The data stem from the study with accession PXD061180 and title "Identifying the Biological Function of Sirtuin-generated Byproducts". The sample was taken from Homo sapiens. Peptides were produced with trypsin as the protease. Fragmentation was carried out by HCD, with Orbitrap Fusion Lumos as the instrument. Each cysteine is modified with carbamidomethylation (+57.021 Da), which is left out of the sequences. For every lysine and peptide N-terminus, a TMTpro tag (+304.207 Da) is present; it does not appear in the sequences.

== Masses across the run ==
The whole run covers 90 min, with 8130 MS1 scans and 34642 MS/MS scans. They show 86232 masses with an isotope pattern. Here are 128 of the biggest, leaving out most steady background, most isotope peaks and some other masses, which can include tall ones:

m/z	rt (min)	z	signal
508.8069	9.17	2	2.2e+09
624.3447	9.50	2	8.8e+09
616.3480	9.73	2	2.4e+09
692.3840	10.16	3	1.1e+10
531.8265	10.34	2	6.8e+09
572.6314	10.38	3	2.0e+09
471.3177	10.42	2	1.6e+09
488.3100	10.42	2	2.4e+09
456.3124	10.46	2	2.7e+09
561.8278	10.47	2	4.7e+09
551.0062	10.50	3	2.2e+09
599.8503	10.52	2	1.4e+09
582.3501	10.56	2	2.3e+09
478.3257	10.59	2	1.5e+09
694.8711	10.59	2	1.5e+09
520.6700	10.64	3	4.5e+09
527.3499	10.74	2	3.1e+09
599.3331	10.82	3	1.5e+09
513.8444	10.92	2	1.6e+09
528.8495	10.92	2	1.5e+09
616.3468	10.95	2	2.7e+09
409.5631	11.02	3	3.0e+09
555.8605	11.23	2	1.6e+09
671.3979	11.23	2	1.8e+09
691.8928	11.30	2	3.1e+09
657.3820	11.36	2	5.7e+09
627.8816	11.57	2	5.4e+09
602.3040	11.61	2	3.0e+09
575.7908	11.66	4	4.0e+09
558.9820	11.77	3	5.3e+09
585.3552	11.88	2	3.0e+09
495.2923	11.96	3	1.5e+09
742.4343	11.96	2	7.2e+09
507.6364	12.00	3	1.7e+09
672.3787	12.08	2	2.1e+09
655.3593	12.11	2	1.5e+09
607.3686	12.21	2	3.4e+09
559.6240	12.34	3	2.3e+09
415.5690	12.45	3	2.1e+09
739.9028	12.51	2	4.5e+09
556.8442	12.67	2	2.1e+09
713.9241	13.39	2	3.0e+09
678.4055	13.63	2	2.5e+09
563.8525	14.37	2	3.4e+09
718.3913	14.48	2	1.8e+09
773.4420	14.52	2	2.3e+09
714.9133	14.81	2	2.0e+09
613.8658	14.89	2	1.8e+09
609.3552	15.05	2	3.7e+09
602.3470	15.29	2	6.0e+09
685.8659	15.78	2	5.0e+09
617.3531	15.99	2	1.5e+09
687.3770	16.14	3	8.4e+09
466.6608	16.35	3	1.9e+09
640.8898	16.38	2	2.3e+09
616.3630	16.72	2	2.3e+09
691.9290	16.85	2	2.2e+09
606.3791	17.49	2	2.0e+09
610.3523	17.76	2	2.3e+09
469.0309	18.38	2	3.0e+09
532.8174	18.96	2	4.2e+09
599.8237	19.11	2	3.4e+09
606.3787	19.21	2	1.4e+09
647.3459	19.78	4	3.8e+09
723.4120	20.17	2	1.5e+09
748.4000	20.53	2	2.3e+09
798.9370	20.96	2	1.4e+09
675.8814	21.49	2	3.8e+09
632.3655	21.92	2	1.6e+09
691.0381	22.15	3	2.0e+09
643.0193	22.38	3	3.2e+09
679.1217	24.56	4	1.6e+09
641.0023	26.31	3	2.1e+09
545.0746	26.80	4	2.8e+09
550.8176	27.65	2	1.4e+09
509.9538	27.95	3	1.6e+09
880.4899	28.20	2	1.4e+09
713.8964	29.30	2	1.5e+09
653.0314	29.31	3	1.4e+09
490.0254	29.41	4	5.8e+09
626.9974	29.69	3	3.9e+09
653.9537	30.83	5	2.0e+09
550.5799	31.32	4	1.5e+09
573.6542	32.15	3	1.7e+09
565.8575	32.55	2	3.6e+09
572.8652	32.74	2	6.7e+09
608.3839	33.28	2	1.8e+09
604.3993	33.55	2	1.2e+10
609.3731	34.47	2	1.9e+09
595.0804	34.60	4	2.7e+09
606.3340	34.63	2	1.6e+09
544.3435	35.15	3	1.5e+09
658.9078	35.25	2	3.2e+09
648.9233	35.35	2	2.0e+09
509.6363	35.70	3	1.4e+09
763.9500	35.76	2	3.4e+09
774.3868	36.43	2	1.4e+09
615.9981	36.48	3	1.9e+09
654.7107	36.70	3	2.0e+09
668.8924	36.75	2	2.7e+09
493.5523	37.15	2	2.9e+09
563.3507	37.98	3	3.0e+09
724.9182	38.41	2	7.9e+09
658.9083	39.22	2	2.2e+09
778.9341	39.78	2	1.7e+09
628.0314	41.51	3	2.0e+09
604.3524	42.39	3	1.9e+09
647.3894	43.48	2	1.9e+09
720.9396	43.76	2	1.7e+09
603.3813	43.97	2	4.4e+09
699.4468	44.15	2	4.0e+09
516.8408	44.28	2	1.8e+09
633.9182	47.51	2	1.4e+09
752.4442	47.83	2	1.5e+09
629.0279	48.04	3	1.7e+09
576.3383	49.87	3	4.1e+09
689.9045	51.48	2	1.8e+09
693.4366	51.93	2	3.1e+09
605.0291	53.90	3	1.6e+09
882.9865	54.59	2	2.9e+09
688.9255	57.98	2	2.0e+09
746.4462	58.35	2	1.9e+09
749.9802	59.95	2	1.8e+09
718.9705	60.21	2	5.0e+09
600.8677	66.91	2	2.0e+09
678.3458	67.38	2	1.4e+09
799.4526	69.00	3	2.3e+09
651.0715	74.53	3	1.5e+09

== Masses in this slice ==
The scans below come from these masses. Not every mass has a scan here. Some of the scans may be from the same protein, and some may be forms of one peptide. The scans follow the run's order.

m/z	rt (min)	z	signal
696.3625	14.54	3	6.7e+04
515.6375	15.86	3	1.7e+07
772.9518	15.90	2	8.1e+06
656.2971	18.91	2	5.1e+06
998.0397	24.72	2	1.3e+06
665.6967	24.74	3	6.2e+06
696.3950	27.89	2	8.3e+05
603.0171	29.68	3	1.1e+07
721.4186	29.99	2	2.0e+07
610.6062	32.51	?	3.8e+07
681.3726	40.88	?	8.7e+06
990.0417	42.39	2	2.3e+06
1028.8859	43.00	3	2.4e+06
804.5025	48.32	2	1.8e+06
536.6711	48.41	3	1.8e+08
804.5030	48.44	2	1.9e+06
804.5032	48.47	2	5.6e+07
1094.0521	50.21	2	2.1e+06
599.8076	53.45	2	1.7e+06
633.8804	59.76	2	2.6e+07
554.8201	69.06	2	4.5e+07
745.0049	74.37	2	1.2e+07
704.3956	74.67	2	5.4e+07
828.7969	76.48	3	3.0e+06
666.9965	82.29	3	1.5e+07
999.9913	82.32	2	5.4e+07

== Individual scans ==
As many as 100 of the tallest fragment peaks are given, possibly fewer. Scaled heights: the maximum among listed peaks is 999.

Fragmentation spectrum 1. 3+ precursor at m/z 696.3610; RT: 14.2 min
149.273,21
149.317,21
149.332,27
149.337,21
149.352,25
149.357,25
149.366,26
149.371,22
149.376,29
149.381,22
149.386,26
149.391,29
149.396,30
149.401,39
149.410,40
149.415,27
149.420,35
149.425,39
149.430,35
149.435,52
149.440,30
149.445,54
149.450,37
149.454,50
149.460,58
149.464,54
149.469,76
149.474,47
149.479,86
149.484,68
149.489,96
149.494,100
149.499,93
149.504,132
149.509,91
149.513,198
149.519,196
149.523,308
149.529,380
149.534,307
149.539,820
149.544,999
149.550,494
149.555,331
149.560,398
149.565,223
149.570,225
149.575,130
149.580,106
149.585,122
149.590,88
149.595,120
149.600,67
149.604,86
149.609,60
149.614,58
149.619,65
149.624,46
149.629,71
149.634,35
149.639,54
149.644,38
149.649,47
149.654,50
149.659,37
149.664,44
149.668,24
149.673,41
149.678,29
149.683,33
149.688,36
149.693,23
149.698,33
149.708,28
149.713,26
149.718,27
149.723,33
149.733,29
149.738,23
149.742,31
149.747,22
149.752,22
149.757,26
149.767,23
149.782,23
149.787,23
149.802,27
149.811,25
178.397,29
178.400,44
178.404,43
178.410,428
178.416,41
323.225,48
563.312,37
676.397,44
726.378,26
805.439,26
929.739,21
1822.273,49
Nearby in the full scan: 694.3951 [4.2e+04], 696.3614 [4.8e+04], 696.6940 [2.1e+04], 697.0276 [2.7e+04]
Identified fragments:
726.378: y(3) +CDK
563.312: b(3) +SNG
676.397: b(4) +L
805.439: b(5) +E
Possible sequences:
1. SNGLESQVNQCDK	90%

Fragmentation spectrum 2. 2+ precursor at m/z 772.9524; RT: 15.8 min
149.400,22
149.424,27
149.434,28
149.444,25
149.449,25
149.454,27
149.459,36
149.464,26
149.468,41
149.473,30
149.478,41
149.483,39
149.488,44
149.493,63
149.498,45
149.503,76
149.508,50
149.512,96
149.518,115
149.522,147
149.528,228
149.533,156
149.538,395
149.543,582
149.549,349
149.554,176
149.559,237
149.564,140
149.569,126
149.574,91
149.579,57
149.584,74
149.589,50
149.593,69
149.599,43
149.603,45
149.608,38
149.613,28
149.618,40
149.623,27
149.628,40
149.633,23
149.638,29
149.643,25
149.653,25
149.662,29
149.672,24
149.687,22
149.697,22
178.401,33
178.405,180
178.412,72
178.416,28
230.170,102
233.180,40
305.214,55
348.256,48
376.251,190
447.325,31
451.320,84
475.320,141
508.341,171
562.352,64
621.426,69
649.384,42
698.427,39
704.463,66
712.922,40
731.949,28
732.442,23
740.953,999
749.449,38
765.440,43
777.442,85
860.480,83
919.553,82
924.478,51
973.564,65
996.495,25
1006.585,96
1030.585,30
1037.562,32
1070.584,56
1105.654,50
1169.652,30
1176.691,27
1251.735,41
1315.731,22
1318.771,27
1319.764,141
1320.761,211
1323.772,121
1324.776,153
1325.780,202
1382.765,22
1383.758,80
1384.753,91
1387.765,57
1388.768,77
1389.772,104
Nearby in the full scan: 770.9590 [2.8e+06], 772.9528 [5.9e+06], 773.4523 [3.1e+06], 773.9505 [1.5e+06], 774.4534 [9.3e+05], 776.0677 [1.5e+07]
Identified fragments:
451.320: y(1) +K
508.341: y(2) +G
621.426: y(3) +I
1070.584: y(7)
1169.652: y(8) +V
376.251: b(1) +A
475.320: b(2) +V
562.352: b(3) +S
649.384: b(4) +S
777.442: b(5) +Q
924.478: b(6) +M[Oxidation]
1037.562: b(7) +I
704.463: y(4)-CH4SO
919.553: y(6)-CH4SO
1006.585: y(7)-CH4SO
1105.654: y(8)-CH4SO
860.480: b(6)-CH4SO
973.564: b(7)-CH4SO
1030.585: b(8)-CH4SO
348.256: a(1)
447.325: a(2)
749.449: a(5)
740.953: parent-CH4SO 2+
305.214: whole tag
Possible sequences:
1. AVSSQM[Oxidation]IGK	90%

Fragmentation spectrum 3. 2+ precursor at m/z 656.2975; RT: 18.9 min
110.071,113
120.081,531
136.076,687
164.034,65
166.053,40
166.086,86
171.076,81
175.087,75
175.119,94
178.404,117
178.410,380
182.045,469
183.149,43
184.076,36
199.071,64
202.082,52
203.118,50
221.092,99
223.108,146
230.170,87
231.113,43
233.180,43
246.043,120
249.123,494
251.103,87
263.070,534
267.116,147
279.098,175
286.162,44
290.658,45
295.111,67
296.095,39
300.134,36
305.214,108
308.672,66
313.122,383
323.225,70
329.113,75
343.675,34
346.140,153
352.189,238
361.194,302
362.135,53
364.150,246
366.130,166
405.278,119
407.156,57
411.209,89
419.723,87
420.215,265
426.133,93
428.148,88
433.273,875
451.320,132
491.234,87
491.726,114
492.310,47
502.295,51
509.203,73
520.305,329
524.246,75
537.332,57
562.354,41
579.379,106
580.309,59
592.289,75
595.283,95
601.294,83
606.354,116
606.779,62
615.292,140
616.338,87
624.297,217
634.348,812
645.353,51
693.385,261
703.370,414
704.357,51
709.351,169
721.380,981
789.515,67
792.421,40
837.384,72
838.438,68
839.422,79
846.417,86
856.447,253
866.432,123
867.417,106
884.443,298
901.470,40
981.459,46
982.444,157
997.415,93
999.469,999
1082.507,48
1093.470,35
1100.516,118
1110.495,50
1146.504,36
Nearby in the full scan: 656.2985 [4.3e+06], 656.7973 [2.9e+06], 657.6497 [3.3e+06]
Identified fragments:
166.086: y(1) +F
313.122: y(2) +M[Oxidation]
428.148: y(3) +D
433.273: b(1) +Q
520.305: b(2) +S
634.348: b(3) +N
721.380: b(4) +S
884.443: b(5) +Y
999.469: b(6) +D
1146.504: b(7) +M[Oxidation]
249.123: y(2)-CH4SO
295.111: y(2)-H2O
364.150: y(3)-CH4SO
502.295: b(2)-H2O
616.338: b(3)-H2O
703.370: b(4)-H2O
704.357: b(4)-NH3
866.432: b(5)-H2O
867.417: b(5)-NH3
981.459: b(6)-H2O
982.444: b(6)-NH3
1082.507: b(7)-CH4SO
405.278: a(1)
492.310: a(2)
606.354: a(3)
693.385: a(4)
856.447: a(5)
624.297: parent-CH4SO 2+
202.082: int(SN)
223.108: int(SY-CO)
251.103: int(SY)
263.070: int(DM[Oxidation])
279.098: int(YD)
366.130: int(SYD)
426.133: int(YDM[Oxidation])
120.081: Imm-F
136.076: Imm-Y
305.214: whole tag
Possible sequences:
1. QSNSYDM[Oxidation]F	99%

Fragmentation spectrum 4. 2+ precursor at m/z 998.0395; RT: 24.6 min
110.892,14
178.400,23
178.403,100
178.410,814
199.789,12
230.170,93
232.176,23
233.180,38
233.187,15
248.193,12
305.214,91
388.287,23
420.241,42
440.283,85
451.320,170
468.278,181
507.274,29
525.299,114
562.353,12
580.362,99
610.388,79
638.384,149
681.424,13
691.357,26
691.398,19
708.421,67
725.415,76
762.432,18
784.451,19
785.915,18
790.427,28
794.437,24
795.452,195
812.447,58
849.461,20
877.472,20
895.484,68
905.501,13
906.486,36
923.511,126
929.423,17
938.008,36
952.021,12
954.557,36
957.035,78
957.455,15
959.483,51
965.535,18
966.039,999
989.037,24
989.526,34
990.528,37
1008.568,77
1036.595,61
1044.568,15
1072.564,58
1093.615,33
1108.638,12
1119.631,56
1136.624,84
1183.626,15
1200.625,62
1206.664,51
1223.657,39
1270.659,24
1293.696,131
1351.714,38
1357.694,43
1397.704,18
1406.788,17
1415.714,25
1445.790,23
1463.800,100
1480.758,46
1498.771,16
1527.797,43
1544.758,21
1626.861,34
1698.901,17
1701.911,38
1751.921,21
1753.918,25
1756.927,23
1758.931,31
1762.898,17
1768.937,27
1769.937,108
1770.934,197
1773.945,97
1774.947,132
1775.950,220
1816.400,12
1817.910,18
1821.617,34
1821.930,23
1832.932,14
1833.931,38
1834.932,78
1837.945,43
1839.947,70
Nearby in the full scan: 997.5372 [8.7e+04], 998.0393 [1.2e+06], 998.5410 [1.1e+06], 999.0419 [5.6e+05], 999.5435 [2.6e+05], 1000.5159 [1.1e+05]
Identified fragments:
451.320: y(1) +K
580.362: y(2) +E
708.421: y(3) +Q
795.452: y(4) +S
923.511: y(5) +Q
1036.595: y(6) +I
1183.626: y(7) +M[Oxidation]
1270.659: y(8) +S
1357.694: y(9) +S
1527.797: y(11) +GI
468.278: b(1) +Y
525.299: b(2) +G
638.384: b(3) +I
725.415: b(4) +S
812.447: b(5) +S
959.483: b(6) +M[Oxidation]
1072.564: b(7) +I
1200.625: b(8) +Q
1415.714: b(10) +SQ
1544.758: b(11) +E
562.353: y(2)-H2O
691.398: y(3)-NH3
905.501: y(5)-H2O
906.486: y(5)-NH3
1119.631: y(7)-CH4SO
1206.664: y(8)-CH4SO
1293.696: y(9)-CH4SO
1406.788: y(10)-CH4SO
1463.800: y(11)-CH4SO
794.437: b(5)-H2O
895.484: b(6)-CH4SO
1008.568: b(7)-CH4SO
1136.624: b(8)-CH4SO
1223.657: b(9)-CH4SO
1351.714: b(10)-CH4SO
1397.704: b(10)-H2O
1480.758: b(11)-CH4SO
440.283: a(1)
610.388: a(3)
784.451: a(5)
1044.568: a(7)
966.039: parent-CH4SO 2+
989.037: parent-H2O 2+
989.526: parent-NH3 2+
305.214: whole tag
Possible sequences:
1. YGISSM[Oxidation]IQSQEK	99%

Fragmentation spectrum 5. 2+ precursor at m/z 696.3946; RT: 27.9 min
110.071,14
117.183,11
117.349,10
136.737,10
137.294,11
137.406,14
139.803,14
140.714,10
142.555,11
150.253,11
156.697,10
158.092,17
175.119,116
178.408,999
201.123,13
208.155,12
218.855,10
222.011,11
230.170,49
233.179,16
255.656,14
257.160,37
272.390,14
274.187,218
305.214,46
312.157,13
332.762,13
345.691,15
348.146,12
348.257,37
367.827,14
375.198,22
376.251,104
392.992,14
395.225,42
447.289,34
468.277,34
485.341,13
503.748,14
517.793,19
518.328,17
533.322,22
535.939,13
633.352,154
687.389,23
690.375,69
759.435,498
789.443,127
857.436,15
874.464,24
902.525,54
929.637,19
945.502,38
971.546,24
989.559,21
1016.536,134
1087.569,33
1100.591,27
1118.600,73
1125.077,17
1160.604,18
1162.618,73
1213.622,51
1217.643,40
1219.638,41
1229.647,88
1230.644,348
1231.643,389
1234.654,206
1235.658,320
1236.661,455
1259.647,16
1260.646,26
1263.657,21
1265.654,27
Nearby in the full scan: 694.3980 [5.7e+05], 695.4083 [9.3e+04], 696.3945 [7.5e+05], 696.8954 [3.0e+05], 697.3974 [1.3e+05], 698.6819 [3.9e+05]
Identified fragments:
175.119: y(1) +R
274.187: y(2) +V
759.435: y(7)
874.464: y(8) +D
945.502: y(9) +A
1016.536: y(10) +A
376.251: b(1) +A
447.289: b(2) +A
518.328: b(3) +A
633.352: b(4) +D
690.375: b(5) +G
789.443: b(6) +V
902.525: b(7) +L
989.559: b(8) +S
1118.600: b(9) +E
158.092: y(1)-NH3
257.160: y(2)-NH3
857.436: y(8)-NH3
971.546: b(8)-H2O
1100.591: b(9)-H2O
348.257: a(1)
687.389: parent-H2O 2+
305.214: whole tag
Possible sequences:
1. AAADGVLSEVR	99%

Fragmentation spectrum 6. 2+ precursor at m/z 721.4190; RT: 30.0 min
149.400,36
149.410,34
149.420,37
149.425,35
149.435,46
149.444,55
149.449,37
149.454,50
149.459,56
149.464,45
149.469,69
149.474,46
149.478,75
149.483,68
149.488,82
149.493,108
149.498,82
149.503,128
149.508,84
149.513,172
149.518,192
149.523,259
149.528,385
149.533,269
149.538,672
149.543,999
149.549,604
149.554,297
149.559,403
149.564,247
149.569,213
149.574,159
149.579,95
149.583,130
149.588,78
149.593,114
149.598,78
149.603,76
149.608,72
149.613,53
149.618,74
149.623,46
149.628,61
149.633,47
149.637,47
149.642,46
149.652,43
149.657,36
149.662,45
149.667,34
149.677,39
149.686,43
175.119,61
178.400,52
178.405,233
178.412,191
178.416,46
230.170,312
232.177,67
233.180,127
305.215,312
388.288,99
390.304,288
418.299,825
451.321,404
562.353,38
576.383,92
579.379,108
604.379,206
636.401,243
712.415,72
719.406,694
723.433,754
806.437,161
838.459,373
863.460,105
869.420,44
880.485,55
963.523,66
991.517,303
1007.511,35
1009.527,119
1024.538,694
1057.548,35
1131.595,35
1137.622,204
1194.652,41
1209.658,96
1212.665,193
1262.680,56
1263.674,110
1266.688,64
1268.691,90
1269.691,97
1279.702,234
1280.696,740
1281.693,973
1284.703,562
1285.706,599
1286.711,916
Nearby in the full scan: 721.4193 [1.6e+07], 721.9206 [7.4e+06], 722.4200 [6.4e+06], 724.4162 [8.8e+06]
Identified fragments:
451.321: y(1) +K
579.379: y(2) +Q
636.401: y(3) +G
723.433: y(4) +S
838.459: y(5) +D
1024.538: y(6) +W
418.299: b(1) +L
604.379: b(2) +W
719.406: b(3) +D
806.437: b(4) +S
863.460: b(5) +G
991.517: b(6) +Q
562.353: y(2)-NH3
1007.511: y(6)-NH3
390.304: a(1)
576.383: a(2)
963.523: a(6)
712.415: parent-H2O 2+
305.215: whole tag
Possible sequences:
1. LWDSGQK	99%

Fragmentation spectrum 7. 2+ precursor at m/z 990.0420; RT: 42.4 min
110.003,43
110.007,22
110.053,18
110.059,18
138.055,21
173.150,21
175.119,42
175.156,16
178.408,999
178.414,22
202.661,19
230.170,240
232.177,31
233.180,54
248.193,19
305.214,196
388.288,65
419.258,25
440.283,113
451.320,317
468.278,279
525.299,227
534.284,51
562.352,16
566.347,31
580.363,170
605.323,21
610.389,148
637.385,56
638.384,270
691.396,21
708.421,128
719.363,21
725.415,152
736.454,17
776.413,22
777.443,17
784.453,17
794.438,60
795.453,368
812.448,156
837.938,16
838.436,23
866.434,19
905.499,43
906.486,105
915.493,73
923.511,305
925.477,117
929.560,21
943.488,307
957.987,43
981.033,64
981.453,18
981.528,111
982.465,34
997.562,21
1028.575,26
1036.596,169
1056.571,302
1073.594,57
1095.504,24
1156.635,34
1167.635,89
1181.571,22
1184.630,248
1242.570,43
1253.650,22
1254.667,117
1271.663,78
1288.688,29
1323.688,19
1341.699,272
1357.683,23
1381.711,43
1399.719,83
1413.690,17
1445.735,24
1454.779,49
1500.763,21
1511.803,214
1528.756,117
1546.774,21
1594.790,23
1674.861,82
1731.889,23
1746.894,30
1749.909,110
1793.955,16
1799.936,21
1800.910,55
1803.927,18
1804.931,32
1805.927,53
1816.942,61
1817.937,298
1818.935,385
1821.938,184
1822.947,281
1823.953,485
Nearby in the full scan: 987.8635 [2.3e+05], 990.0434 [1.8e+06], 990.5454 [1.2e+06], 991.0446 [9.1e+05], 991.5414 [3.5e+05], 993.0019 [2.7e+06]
Compared with scan 4, the neutral mass is about 15.99 Da lighter. Shared peaks include that scan's b(4), b(5), y(1), y(2), y(3), y(4), y(5) and y(6). Moved by the same mass: scan 4's b(6) to 943.488, b(7) to 1056.571, b(8) to 1184.630, b(10) to 1399.719, b(11) to 1528.756.
Identified fragments:
451.320: y(1) +K
580.363: y(2) +E
708.421: y(3) +Q
795.453: y(4) +S
923.511: y(5) +Q
1036.596: y(6) +I
1167.635: y(7) +M
1254.667: y(8) +S
1341.699: y(9) +S
1454.779: y(10) +I
1511.803: y(11) +G
468.278: b(1) +Y
525.299: b(2) +G
638.384: b(3) +I
725.415: b(4) +S
812.448: b(5) +S
943.488: b(6) +M
1056.571: b(7) +I
1184.630: b(8) +Q
1271.663: b(9) +S
1399.719: b(10) +Q
1528.756: b(11) +E
562.352: y(2)-H2O
691.396: y(3)-NH3
777.443: y(4)-H2O
905.499: y(5)-H2O
906.486: y(5)-NH3
1323.688: y(9)-H2O
794.438: b(5)-H2O
925.477: b(6)-H2O
1253.650: b(9)-H2O
1381.711: b(10)-H2O
440.283: a(1)
610.389: a(3)
784.453: a(5)
915.493: a(6)
1028.575: a(7)
1156.635: a(8)
1500.763: a(11)
981.033: parent-H2O 2+
981.528: parent-NH3 2+
305.214: whole tag
Possible sequences:
1. YGISSMIQSQEK	99%

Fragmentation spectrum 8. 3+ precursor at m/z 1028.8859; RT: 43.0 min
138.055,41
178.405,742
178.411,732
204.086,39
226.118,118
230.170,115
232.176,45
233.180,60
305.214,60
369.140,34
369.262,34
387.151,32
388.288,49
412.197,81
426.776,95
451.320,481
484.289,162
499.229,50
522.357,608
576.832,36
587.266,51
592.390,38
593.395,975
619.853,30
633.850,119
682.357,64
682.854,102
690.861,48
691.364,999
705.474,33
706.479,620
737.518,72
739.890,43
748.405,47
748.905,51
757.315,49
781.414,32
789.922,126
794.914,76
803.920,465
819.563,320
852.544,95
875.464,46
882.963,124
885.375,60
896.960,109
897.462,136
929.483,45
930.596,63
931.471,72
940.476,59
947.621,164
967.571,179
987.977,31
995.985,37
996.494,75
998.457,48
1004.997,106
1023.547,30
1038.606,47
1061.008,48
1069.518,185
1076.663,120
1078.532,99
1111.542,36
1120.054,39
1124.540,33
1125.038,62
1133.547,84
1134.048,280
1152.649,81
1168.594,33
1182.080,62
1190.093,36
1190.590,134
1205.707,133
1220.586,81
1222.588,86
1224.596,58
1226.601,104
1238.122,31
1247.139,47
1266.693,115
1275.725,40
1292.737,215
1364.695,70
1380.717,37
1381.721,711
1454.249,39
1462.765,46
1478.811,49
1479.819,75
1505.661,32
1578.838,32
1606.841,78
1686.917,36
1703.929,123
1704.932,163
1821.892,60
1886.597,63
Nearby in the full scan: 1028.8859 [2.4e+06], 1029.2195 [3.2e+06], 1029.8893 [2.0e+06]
Identified fragments:
451.320: y(1) +K
522.357: y(2) +A
593.395: y(3) +A
706.479: y(4) +I
819.563: y(5) +L
947.621: y(6) +Q
1076.663: y(7) +E
1205.707: y(8) +E
1292.737: y(9) +S
1478.811: y(10) +W
1703.929: y(12) +PQ
737.518: b(1) +K
369.262: b(1) 2+
852.544: b(2) +D
426.776: b(2) 2+
967.571: b(3) +D
484.289: b(3) 2+
1038.606: b(4) +A
1152.649: b(5) +N
576.832: b(5) 2+
1266.693: b(6) +N
633.850: b(6) 2+
1381.721: b(7) +D
691.364: b(7) 2+
739.890: b(8) 2+ +P
1606.841: b(9) +Q
803.920: b(9) 2+
896.960: b(10) 2+ +W
940.476: b(11) 2+ +S
1004.997: b(12) 2+ +E
1069.518: b(13) 2+ +E
1133.547: b(14) 2+ +Q
1190.093: b(15) 2+ +L
930.596: y(6)-NH3
1686.917: y(12)-NH3
1364.695: b(7)-NH3
682.357: b(7)-H2O 2+
682.854: b(7)-NH3 2+
794.914: b(9)-H2O 2+
931.471: b(11)-H2O 2+
995.985: b(12)-H2O 2+
1061.008: b(13)-NH3 2+
1124.540: b(14)-H2O 2+
1125.038: b(14)-NH3 2+
1238.122: b(16)-NH3 2+
1578.838: a(9)
226.118: int(PQ)
369.140: int(EEQ-H2O)
387.151: int(EEQ)
412.197: int(PQW)
499.229: int(PQWS)
757.315: int(PQWSEE)
305.214: whole tag
897.462: b(10) 2+ iso1
996.494: b(12)-H2O 2+ iso1
1479.819: y(10) iso1
1704.932: y(12) iso1
Possible sequences:
1. KDDANNDPQWSEEQLIAAK	99%

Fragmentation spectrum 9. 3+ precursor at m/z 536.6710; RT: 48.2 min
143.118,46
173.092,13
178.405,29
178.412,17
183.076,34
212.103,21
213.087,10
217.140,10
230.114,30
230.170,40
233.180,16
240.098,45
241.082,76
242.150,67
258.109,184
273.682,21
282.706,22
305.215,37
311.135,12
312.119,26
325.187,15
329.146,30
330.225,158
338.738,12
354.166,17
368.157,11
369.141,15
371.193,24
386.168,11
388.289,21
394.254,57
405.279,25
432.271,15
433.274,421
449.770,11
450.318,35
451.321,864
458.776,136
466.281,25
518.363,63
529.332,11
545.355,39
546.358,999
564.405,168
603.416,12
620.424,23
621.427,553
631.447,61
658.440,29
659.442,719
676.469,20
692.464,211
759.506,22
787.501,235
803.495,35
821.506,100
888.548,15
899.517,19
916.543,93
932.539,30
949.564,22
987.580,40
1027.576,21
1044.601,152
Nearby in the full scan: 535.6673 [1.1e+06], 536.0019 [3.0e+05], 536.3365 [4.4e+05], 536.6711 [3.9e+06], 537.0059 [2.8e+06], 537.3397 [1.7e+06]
Identified fragments:
451.321: y(1) +K
564.405: y(2) +I
282.706: y(2) 2+
621.427: y(3) +G
692.464: y(4) +A
821.506: y(5) +E
949.564: y(6) +Q
433.274: b(1) +Q
546.358: b(2) +L
659.442: b(3) +L
787.501: b(4) +Q
916.543: b(5) +E
987.580: b(6) +A
1044.601: b(7) +G
603.416: y(3)-H2O
803.495: y(5)-H2O
932.539: y(6)-NH3
466.281: y(6)-H2O 2+
529.332: b(2)-NH3
899.517: b(5)-NH3
1027.576: b(7)-NH3
405.279: a(1)
518.363: a(2)
631.447: a(3)
759.506: a(4)
888.548: a(5)
230.114: int(QE-CO)
240.098: int(QE-H2O)
242.150: int(LQ)
258.109: int(QE)
311.135: int(QEA-H2O)
329.146: int(QEA)
371.193: int(LQE)
386.168: int(QEAG)
305.215: whole tag
Possible sequences:
1. QLLQEAGIK	99%

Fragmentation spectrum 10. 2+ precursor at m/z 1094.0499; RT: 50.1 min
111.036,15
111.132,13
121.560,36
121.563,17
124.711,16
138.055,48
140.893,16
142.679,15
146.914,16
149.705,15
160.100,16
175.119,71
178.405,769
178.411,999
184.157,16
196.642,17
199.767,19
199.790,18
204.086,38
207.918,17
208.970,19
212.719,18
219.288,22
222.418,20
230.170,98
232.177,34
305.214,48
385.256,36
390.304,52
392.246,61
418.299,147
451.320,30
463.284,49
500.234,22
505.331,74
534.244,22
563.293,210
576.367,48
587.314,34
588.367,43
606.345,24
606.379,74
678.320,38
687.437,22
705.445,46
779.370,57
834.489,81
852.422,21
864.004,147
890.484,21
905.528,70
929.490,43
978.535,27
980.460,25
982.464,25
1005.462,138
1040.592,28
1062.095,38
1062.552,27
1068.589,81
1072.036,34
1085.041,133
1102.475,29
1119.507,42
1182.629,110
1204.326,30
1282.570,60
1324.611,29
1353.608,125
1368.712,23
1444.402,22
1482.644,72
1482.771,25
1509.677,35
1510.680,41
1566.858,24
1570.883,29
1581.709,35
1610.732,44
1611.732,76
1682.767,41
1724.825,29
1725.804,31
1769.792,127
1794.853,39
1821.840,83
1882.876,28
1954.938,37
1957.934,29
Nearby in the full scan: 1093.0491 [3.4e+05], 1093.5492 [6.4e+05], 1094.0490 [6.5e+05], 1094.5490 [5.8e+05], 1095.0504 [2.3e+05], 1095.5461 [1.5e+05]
Identified fragments:
175.119: y(1) +R
563.293: y(4) +TWT
678.320: y(5) +D
779.370: y(6) +T
1005.462: y(8) +PE
1119.507: y(9) +N
1282.570: y(10) +Y
1353.608: y(11) +A
1482.644: y(12) +E
1581.709: y(13) +V
1682.767: y(14) +T
1769.792: y(15) +S
418.299: b(1) +L
505.331: b(2) +S
606.379: b(3) +T
705.445: b(4) +V
834.489: b(5) +E
905.528: b(6) +A
1068.589: b(7) +Y
1182.629: b(8) +N
1102.475: y(9)-NH3
588.367: b(3)-H2O
687.437: b(4)-H2O
390.304: a(1)
1040.592: a(7)
1085.041: parent-H2O 2+
305.214: whole tag
Possible sequences:
1. LSTVEAYNPETDTWTR	99%

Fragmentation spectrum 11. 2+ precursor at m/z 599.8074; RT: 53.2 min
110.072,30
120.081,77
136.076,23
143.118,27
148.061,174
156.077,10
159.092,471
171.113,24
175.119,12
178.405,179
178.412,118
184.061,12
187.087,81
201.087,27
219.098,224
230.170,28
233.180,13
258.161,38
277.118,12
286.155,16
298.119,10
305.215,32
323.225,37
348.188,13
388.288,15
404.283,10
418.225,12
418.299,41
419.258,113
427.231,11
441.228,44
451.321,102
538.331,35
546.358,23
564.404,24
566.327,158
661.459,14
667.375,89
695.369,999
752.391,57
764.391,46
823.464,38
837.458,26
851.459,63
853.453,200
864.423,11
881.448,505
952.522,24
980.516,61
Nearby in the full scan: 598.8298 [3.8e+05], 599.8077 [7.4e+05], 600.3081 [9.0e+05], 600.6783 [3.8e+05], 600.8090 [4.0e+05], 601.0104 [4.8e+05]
Identified fragments:
148.061: y(1) +E
219.098: y(2) +A
419.258: b(1) +N
566.327: b(2) +F
695.369: b(3) +E
881.448: b(4) +W
980.516: b(5) +V
201.087: y(2)-H2O
864.423: b(4)-NH3
538.331: a(2)
667.375: a(3)
853.453: a(4)
952.522: a(5)
143.118: int(VA-CO)
171.113: int(VA)
258.161: int(WV-CO)
277.118: int(FE)
286.155: int(WV)
120.081: Imm-F
159.092: Imm-W
305.215: whole tag
Possible sequences:
1. NFEWVAE	99%

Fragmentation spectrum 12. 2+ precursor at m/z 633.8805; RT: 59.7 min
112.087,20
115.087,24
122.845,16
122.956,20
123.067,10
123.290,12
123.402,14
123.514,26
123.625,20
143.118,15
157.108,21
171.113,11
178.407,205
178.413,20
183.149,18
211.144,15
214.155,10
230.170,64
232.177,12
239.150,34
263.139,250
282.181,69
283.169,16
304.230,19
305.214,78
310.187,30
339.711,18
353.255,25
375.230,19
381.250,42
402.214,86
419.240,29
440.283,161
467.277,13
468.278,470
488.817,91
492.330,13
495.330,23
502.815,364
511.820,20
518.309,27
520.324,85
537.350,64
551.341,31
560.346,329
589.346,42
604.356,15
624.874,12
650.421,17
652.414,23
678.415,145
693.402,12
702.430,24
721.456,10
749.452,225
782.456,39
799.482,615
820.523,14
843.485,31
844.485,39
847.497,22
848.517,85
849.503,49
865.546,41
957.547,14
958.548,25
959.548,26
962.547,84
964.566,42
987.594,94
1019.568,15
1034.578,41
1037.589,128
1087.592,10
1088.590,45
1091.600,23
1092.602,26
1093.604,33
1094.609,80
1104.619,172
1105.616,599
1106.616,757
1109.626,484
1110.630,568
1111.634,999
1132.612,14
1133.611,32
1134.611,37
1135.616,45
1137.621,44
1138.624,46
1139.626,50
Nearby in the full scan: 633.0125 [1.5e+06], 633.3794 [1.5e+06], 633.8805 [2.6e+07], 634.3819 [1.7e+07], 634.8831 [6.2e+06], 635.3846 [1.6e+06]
Identified fragments:
263.139: y(2) +PF
419.240: y(3) +R
518.309: y(4) +V
589.346: y(5) +A
702.430: y(6) +L
799.482: y(7) +P
468.278: b(1) +Y
678.415: b(3) +PL
749.452: b(4) +A
848.517: b(5) +V
502.815: b(6) 2+ +R
551.341: b(7) 2+ +P
402.214: y(3)-NH3
782.456: y(7)-NH3
987.594: b(6)-NH3
440.283: a(1)
650.421: a(3)
721.456: a(4)
820.523: a(5)
624.874: parent-H2O 2+
282.181: int(PLA)
381.250: int(PLAV)
537.350: int(PLAVR)
112.087: Imm-R-NH3
305.214: whole tag
Possible sequences:
1. YPLAVRPF	99%

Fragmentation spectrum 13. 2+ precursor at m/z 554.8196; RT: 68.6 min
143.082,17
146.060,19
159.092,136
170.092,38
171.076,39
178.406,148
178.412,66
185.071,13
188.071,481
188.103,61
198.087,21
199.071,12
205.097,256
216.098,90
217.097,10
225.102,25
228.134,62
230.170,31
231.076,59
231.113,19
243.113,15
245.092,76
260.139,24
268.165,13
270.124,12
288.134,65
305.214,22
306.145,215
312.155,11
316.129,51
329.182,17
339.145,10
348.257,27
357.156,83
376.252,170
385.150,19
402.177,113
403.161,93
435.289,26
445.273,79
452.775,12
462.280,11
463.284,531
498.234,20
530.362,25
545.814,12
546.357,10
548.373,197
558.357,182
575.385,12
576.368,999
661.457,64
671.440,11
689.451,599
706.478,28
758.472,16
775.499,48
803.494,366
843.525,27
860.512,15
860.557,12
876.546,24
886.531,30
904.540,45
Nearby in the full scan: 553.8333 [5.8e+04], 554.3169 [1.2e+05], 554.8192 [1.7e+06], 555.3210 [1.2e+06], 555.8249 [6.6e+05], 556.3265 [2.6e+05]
Identified fragments:
205.097: y(1) +W
306.145: y(2) +T
376.252: b(1) +A
463.284: b(2) +S
576.368: b(3) +I
689.451: b(4) +L
803.494: b(5) +N
904.540: b(6) +T
288.134: y(2)-H2O
402.177: y(3)-H2O
403.161: y(3)-NH3
445.273: b(2)-H2O
558.357: b(3)-H2O
671.440: b(4)-H2O
886.531: b(6)-H2O
348.257: a(1)
435.289: a(2)
548.373: a(3)
661.457: a(4)
775.499: a(5)
876.546: a(6)
545.814: parent-H2O 2+
188.103: int(NT-CO)
198.087: int(NT-H2O)
216.098: int(NT)
228.134: int(LN)
329.182: int(LNT)
159.092: Imm-W
305.214: whole tag
Possible sequences:
1. ASILNTW	99%

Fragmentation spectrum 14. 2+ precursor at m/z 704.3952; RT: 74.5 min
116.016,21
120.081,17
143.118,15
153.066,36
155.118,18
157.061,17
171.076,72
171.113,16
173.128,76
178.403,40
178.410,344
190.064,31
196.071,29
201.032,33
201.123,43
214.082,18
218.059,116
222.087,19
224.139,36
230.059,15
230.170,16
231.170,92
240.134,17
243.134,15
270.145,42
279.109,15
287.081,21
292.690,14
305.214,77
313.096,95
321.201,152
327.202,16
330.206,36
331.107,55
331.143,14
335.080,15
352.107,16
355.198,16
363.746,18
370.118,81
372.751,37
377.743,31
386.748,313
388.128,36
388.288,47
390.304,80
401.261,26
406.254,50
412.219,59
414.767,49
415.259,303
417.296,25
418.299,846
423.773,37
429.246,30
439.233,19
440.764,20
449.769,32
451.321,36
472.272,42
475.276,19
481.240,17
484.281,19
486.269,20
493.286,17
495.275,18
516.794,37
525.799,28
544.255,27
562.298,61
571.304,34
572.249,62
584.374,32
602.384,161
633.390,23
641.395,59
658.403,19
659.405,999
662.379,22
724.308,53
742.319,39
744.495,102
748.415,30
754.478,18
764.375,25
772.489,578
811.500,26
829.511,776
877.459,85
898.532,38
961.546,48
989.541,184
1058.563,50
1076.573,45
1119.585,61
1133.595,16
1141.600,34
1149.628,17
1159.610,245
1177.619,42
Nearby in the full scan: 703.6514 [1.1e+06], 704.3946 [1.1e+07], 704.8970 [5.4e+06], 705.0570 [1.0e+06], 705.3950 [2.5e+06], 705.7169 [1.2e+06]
Identified fragments:
231.170: y(2) +VL
418.299: b(1) +L
602.384: b(3) +PS
659.405: b(4) +G
772.489: b(5) +L
829.511: b(6) +G
989.541: b(7) +C
1076.573: b(8) +S
1177.619: b(9) +T
584.374: b(3)-H2O
641.395: b(4)-H2O
754.478: b(5)-H2O
811.500: b(6)-H2O
1058.563: b(8)-H2O
1159.610: b(9)-H2O
390.304: a(1)
744.495: a(5)
961.546: a(7)
1149.628: a(9)
143.118: int(GL-CO)
171.113: int(GL)
173.128: int(TV-CO)
190.064: int(GC-CO)
201.123: int(TV)
218.059: int(GC)
331.143: int(LGC)
355.198: int(PSGL)
412.219: int(PSGLG)
572.249: int(PSGLGC)
305.214: whole tag
Possible sequences:
1. LPSGLGCSTVL	99%

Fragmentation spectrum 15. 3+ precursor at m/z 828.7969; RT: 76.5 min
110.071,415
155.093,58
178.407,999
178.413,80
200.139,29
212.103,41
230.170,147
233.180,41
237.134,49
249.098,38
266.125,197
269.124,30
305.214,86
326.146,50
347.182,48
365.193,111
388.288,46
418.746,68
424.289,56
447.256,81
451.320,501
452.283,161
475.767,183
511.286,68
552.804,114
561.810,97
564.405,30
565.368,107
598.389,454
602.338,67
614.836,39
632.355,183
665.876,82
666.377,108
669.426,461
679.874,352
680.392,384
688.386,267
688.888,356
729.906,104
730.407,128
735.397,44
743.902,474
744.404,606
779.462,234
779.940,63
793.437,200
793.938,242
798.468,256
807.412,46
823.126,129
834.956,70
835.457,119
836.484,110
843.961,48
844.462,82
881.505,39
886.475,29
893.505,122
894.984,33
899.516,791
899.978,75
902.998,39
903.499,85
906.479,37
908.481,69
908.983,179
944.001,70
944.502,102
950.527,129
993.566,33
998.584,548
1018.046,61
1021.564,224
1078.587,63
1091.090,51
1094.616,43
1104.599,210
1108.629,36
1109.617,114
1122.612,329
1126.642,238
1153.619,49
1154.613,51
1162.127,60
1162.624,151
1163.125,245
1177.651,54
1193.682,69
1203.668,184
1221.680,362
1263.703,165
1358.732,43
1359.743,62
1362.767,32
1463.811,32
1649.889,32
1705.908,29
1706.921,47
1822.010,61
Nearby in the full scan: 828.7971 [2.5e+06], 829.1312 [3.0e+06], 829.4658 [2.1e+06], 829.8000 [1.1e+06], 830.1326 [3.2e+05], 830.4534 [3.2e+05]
Identified fragments:
451.320: y(1) +K
598.389: y(2) +F
669.426: y(3) +A
798.468: y(4) +E
899.516: y(5) +T
998.584: y(6) +V
1126.642: y(7) +Q
1263.703: y(8) +H
632.355: y(8) 2+
1362.767: y(9) +V
1463.811: y(10) +T
1705.908: y(14)
902.998: y(15) 2+ +V
602.338: y(15) 3+
452.283: b(1) +F
565.368: b(2) +L
680.392: b(3) +D
779.462: b(4) +V
836.484: b(5) +G
893.505: b(6) +G
950.527: b(7) +G
1021.564: b(8) +A
1122.612: b(9) +T
1221.680: b(10) +V
1358.732: b(11) +H
679.874: b(11) 2+
743.902: b(12) 2+ +Q
793.437: b(13) 2+ +V
843.961: b(14) 2+ +T
908.481: b(15) 2+ +E
944.001: b(16) 2+ +A
881.505: y(5)-H2O
1108.629: y(7)-H2O
1109.617: y(7)-NH3
844.462: y(14)-H2O 2+
1104.599: b(9)-H2O
1203.668: b(10)-H2O
834.956: b(14)-H2O 2+
424.289: a(1)
993.566: a(8)
1094.616: a(9)
1193.682: a(10)
823.126: parent-NH3 3+
237.134: int(VH)
266.125: int(HQ)
365.193: int(VHQ)
110.071: Imm-H
305.214: whole tag
744.404: b(12) 2+ iso1
793.938: b(13) 2+ iso1
835.457: b(14)-H2O 2+ iso1
944.502: b(16) 2+ iso1
1359.743: b(11) iso1
1706.921: y(14) iso1
Possible sequences:
1. FLDVGGGATVHQVTEAFK	99%

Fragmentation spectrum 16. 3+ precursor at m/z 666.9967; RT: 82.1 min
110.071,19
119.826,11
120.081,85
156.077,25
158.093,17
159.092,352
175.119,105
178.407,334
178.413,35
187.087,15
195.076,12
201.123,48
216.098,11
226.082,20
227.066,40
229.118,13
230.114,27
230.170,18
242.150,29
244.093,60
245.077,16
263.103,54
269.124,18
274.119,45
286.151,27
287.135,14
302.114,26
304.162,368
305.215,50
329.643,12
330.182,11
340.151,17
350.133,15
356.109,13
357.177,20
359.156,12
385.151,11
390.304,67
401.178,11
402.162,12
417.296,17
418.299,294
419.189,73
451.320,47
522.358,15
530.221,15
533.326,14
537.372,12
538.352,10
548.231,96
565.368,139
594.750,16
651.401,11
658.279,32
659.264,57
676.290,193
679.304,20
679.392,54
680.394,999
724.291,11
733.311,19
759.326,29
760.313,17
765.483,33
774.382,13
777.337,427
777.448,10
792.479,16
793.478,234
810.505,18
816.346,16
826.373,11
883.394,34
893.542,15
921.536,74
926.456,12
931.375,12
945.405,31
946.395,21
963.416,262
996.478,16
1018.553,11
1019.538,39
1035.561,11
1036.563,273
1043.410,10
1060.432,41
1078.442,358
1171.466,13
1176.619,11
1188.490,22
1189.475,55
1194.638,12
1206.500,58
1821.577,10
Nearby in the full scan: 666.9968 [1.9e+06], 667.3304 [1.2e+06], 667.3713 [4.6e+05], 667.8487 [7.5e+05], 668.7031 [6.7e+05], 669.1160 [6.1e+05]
Identified fragments:
175.119: y(1) +R
304.162: y(2) +E
419.189: y(3) +D
548.231: y(4) +E
676.290: y(5) +Q
777.337: y(6) +T
963.416: y(7) +W
1078.442: y(8) +D
1206.500: y(9) +Q
418.299: b(1) +I
565.368: b(2) +F
680.394: b(3) +D
793.478: b(4) +L
921.536: b(5) +Q
1036.563: b(6) +D
158.093: y(1)-NH3
286.151: y(2)-H2O
287.135: y(2)-NH3
401.178: y(3)-H2O
402.162: y(3)-NH3
530.221: y(4)-H2O
658.279: y(5)-H2O
659.264: y(5)-NH3
329.643: y(5)-H2O 2+
759.326: y(6)-H2O
760.313: y(6)-NH3
945.405: y(7)-H2O
946.395: y(7)-NH3
1060.432: y(8)-H2O
1188.490: y(9)-H2O
1189.475: y(9)-NH3
594.750: y(9)-H2O 2+
1018.553: b(6)-H2O
1019.538: b(6)-NH3
390.304: a(1)
537.372: a(2)
765.483: a(4)
893.542: a(5)
201.123: int(DL-CO)
216.098: int(QD-CO)
227.066: int(ED-H2O)
229.118: int(DL)
230.114: int(TQ)
242.150: int(LQ)
244.093: int(QD)
245.077: int(ED)
263.103: int(FD)
274.119: int(DW-CO)
302.114: int(DW)
357.177: int(DLQ)
359.156: int(TQE)
120.081: Imm-F
159.092: Imm-W
305.215: whole tag
Possible sequences:
1. IFDLQDWTQEDER	99%

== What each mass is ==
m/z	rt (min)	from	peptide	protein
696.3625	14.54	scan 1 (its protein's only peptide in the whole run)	SNGLESQVNQCDK	SYTL2 (or a close relative) (rests on one peptide)
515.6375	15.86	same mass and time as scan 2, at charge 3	AVSSQM[Oxidation]IGK	SUCLA2
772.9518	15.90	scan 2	AVSSQM[Oxidation]IGK	SUCLA2
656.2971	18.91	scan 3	QSNSYDM[Oxidation]F	DARS1
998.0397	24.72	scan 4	YGISSM[Oxidation]IQSQEK	DARS1
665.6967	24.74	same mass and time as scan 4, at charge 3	YGISSM[Oxidation]IQSQEK	DARS1
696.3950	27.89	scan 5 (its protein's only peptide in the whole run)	AAADGVLSEVR	PDCD7 (rests on one peptide)
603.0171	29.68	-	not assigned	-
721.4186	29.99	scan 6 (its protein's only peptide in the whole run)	LWDSGQK	NACC1 (rests on one peptide)
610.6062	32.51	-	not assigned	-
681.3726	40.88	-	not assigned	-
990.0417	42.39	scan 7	YGISSMIQSQEK	DARS1
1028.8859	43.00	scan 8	KDDANNDPQWSEEQLIAAK	PAICS
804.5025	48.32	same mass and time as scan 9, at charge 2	QLLQEAGIK	PAICS
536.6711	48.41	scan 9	QLLQEAGIK	PAICS
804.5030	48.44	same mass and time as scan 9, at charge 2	QLLQEAGIK	PAICS
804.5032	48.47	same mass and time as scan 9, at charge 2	QLLQEAGIK	PAICS
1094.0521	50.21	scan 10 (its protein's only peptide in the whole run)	LSTVEAYNPETDTWTR	KLHL18 (rests on one peptide)
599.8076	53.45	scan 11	NFEWVAE	PAICS
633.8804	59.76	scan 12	YPLAVRPF	DARS1
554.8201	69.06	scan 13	ASILNTW	PAICS
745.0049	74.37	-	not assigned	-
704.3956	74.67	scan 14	LPSGLGCSTVL	PAICS
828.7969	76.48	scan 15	FLDVGGGATVHQVTEAFK	SUCLA2
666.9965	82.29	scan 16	IFDLQDWTQEDER	SUCLA2
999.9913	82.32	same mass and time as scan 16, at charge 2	IFDLQDWTQEDER	SUCLA2

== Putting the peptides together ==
- Scans 2, 15 and 16: 3 peptides of Succinate--CoA ligase [ADP-forming] subunit beta, mitochondrial (SUCLA2, Q9P2R7). These scans cover residues 130-138, 288-300 and 345-362 of its 463 residues.
- Scans 3, 4, 7 and 12: 3 peptides of Aspartate--tRNA ligase, cytoplasmic (DARS1, P14868). These scans cover residues 29-40, 394-401 and 412-419 of its 501 residues.
- Scans 8, 9, 11, 13 and 14: 5 peptides of Bifunctional phosphoribosylaminoimidazole carboxylase/phosphoribosylaminoimidazole succinocarboxamide synthetase (PAICS, P22234). These scans cover residues 66-74, 131-149, 248-254, 368-378 and 404-410 of its 425 residues.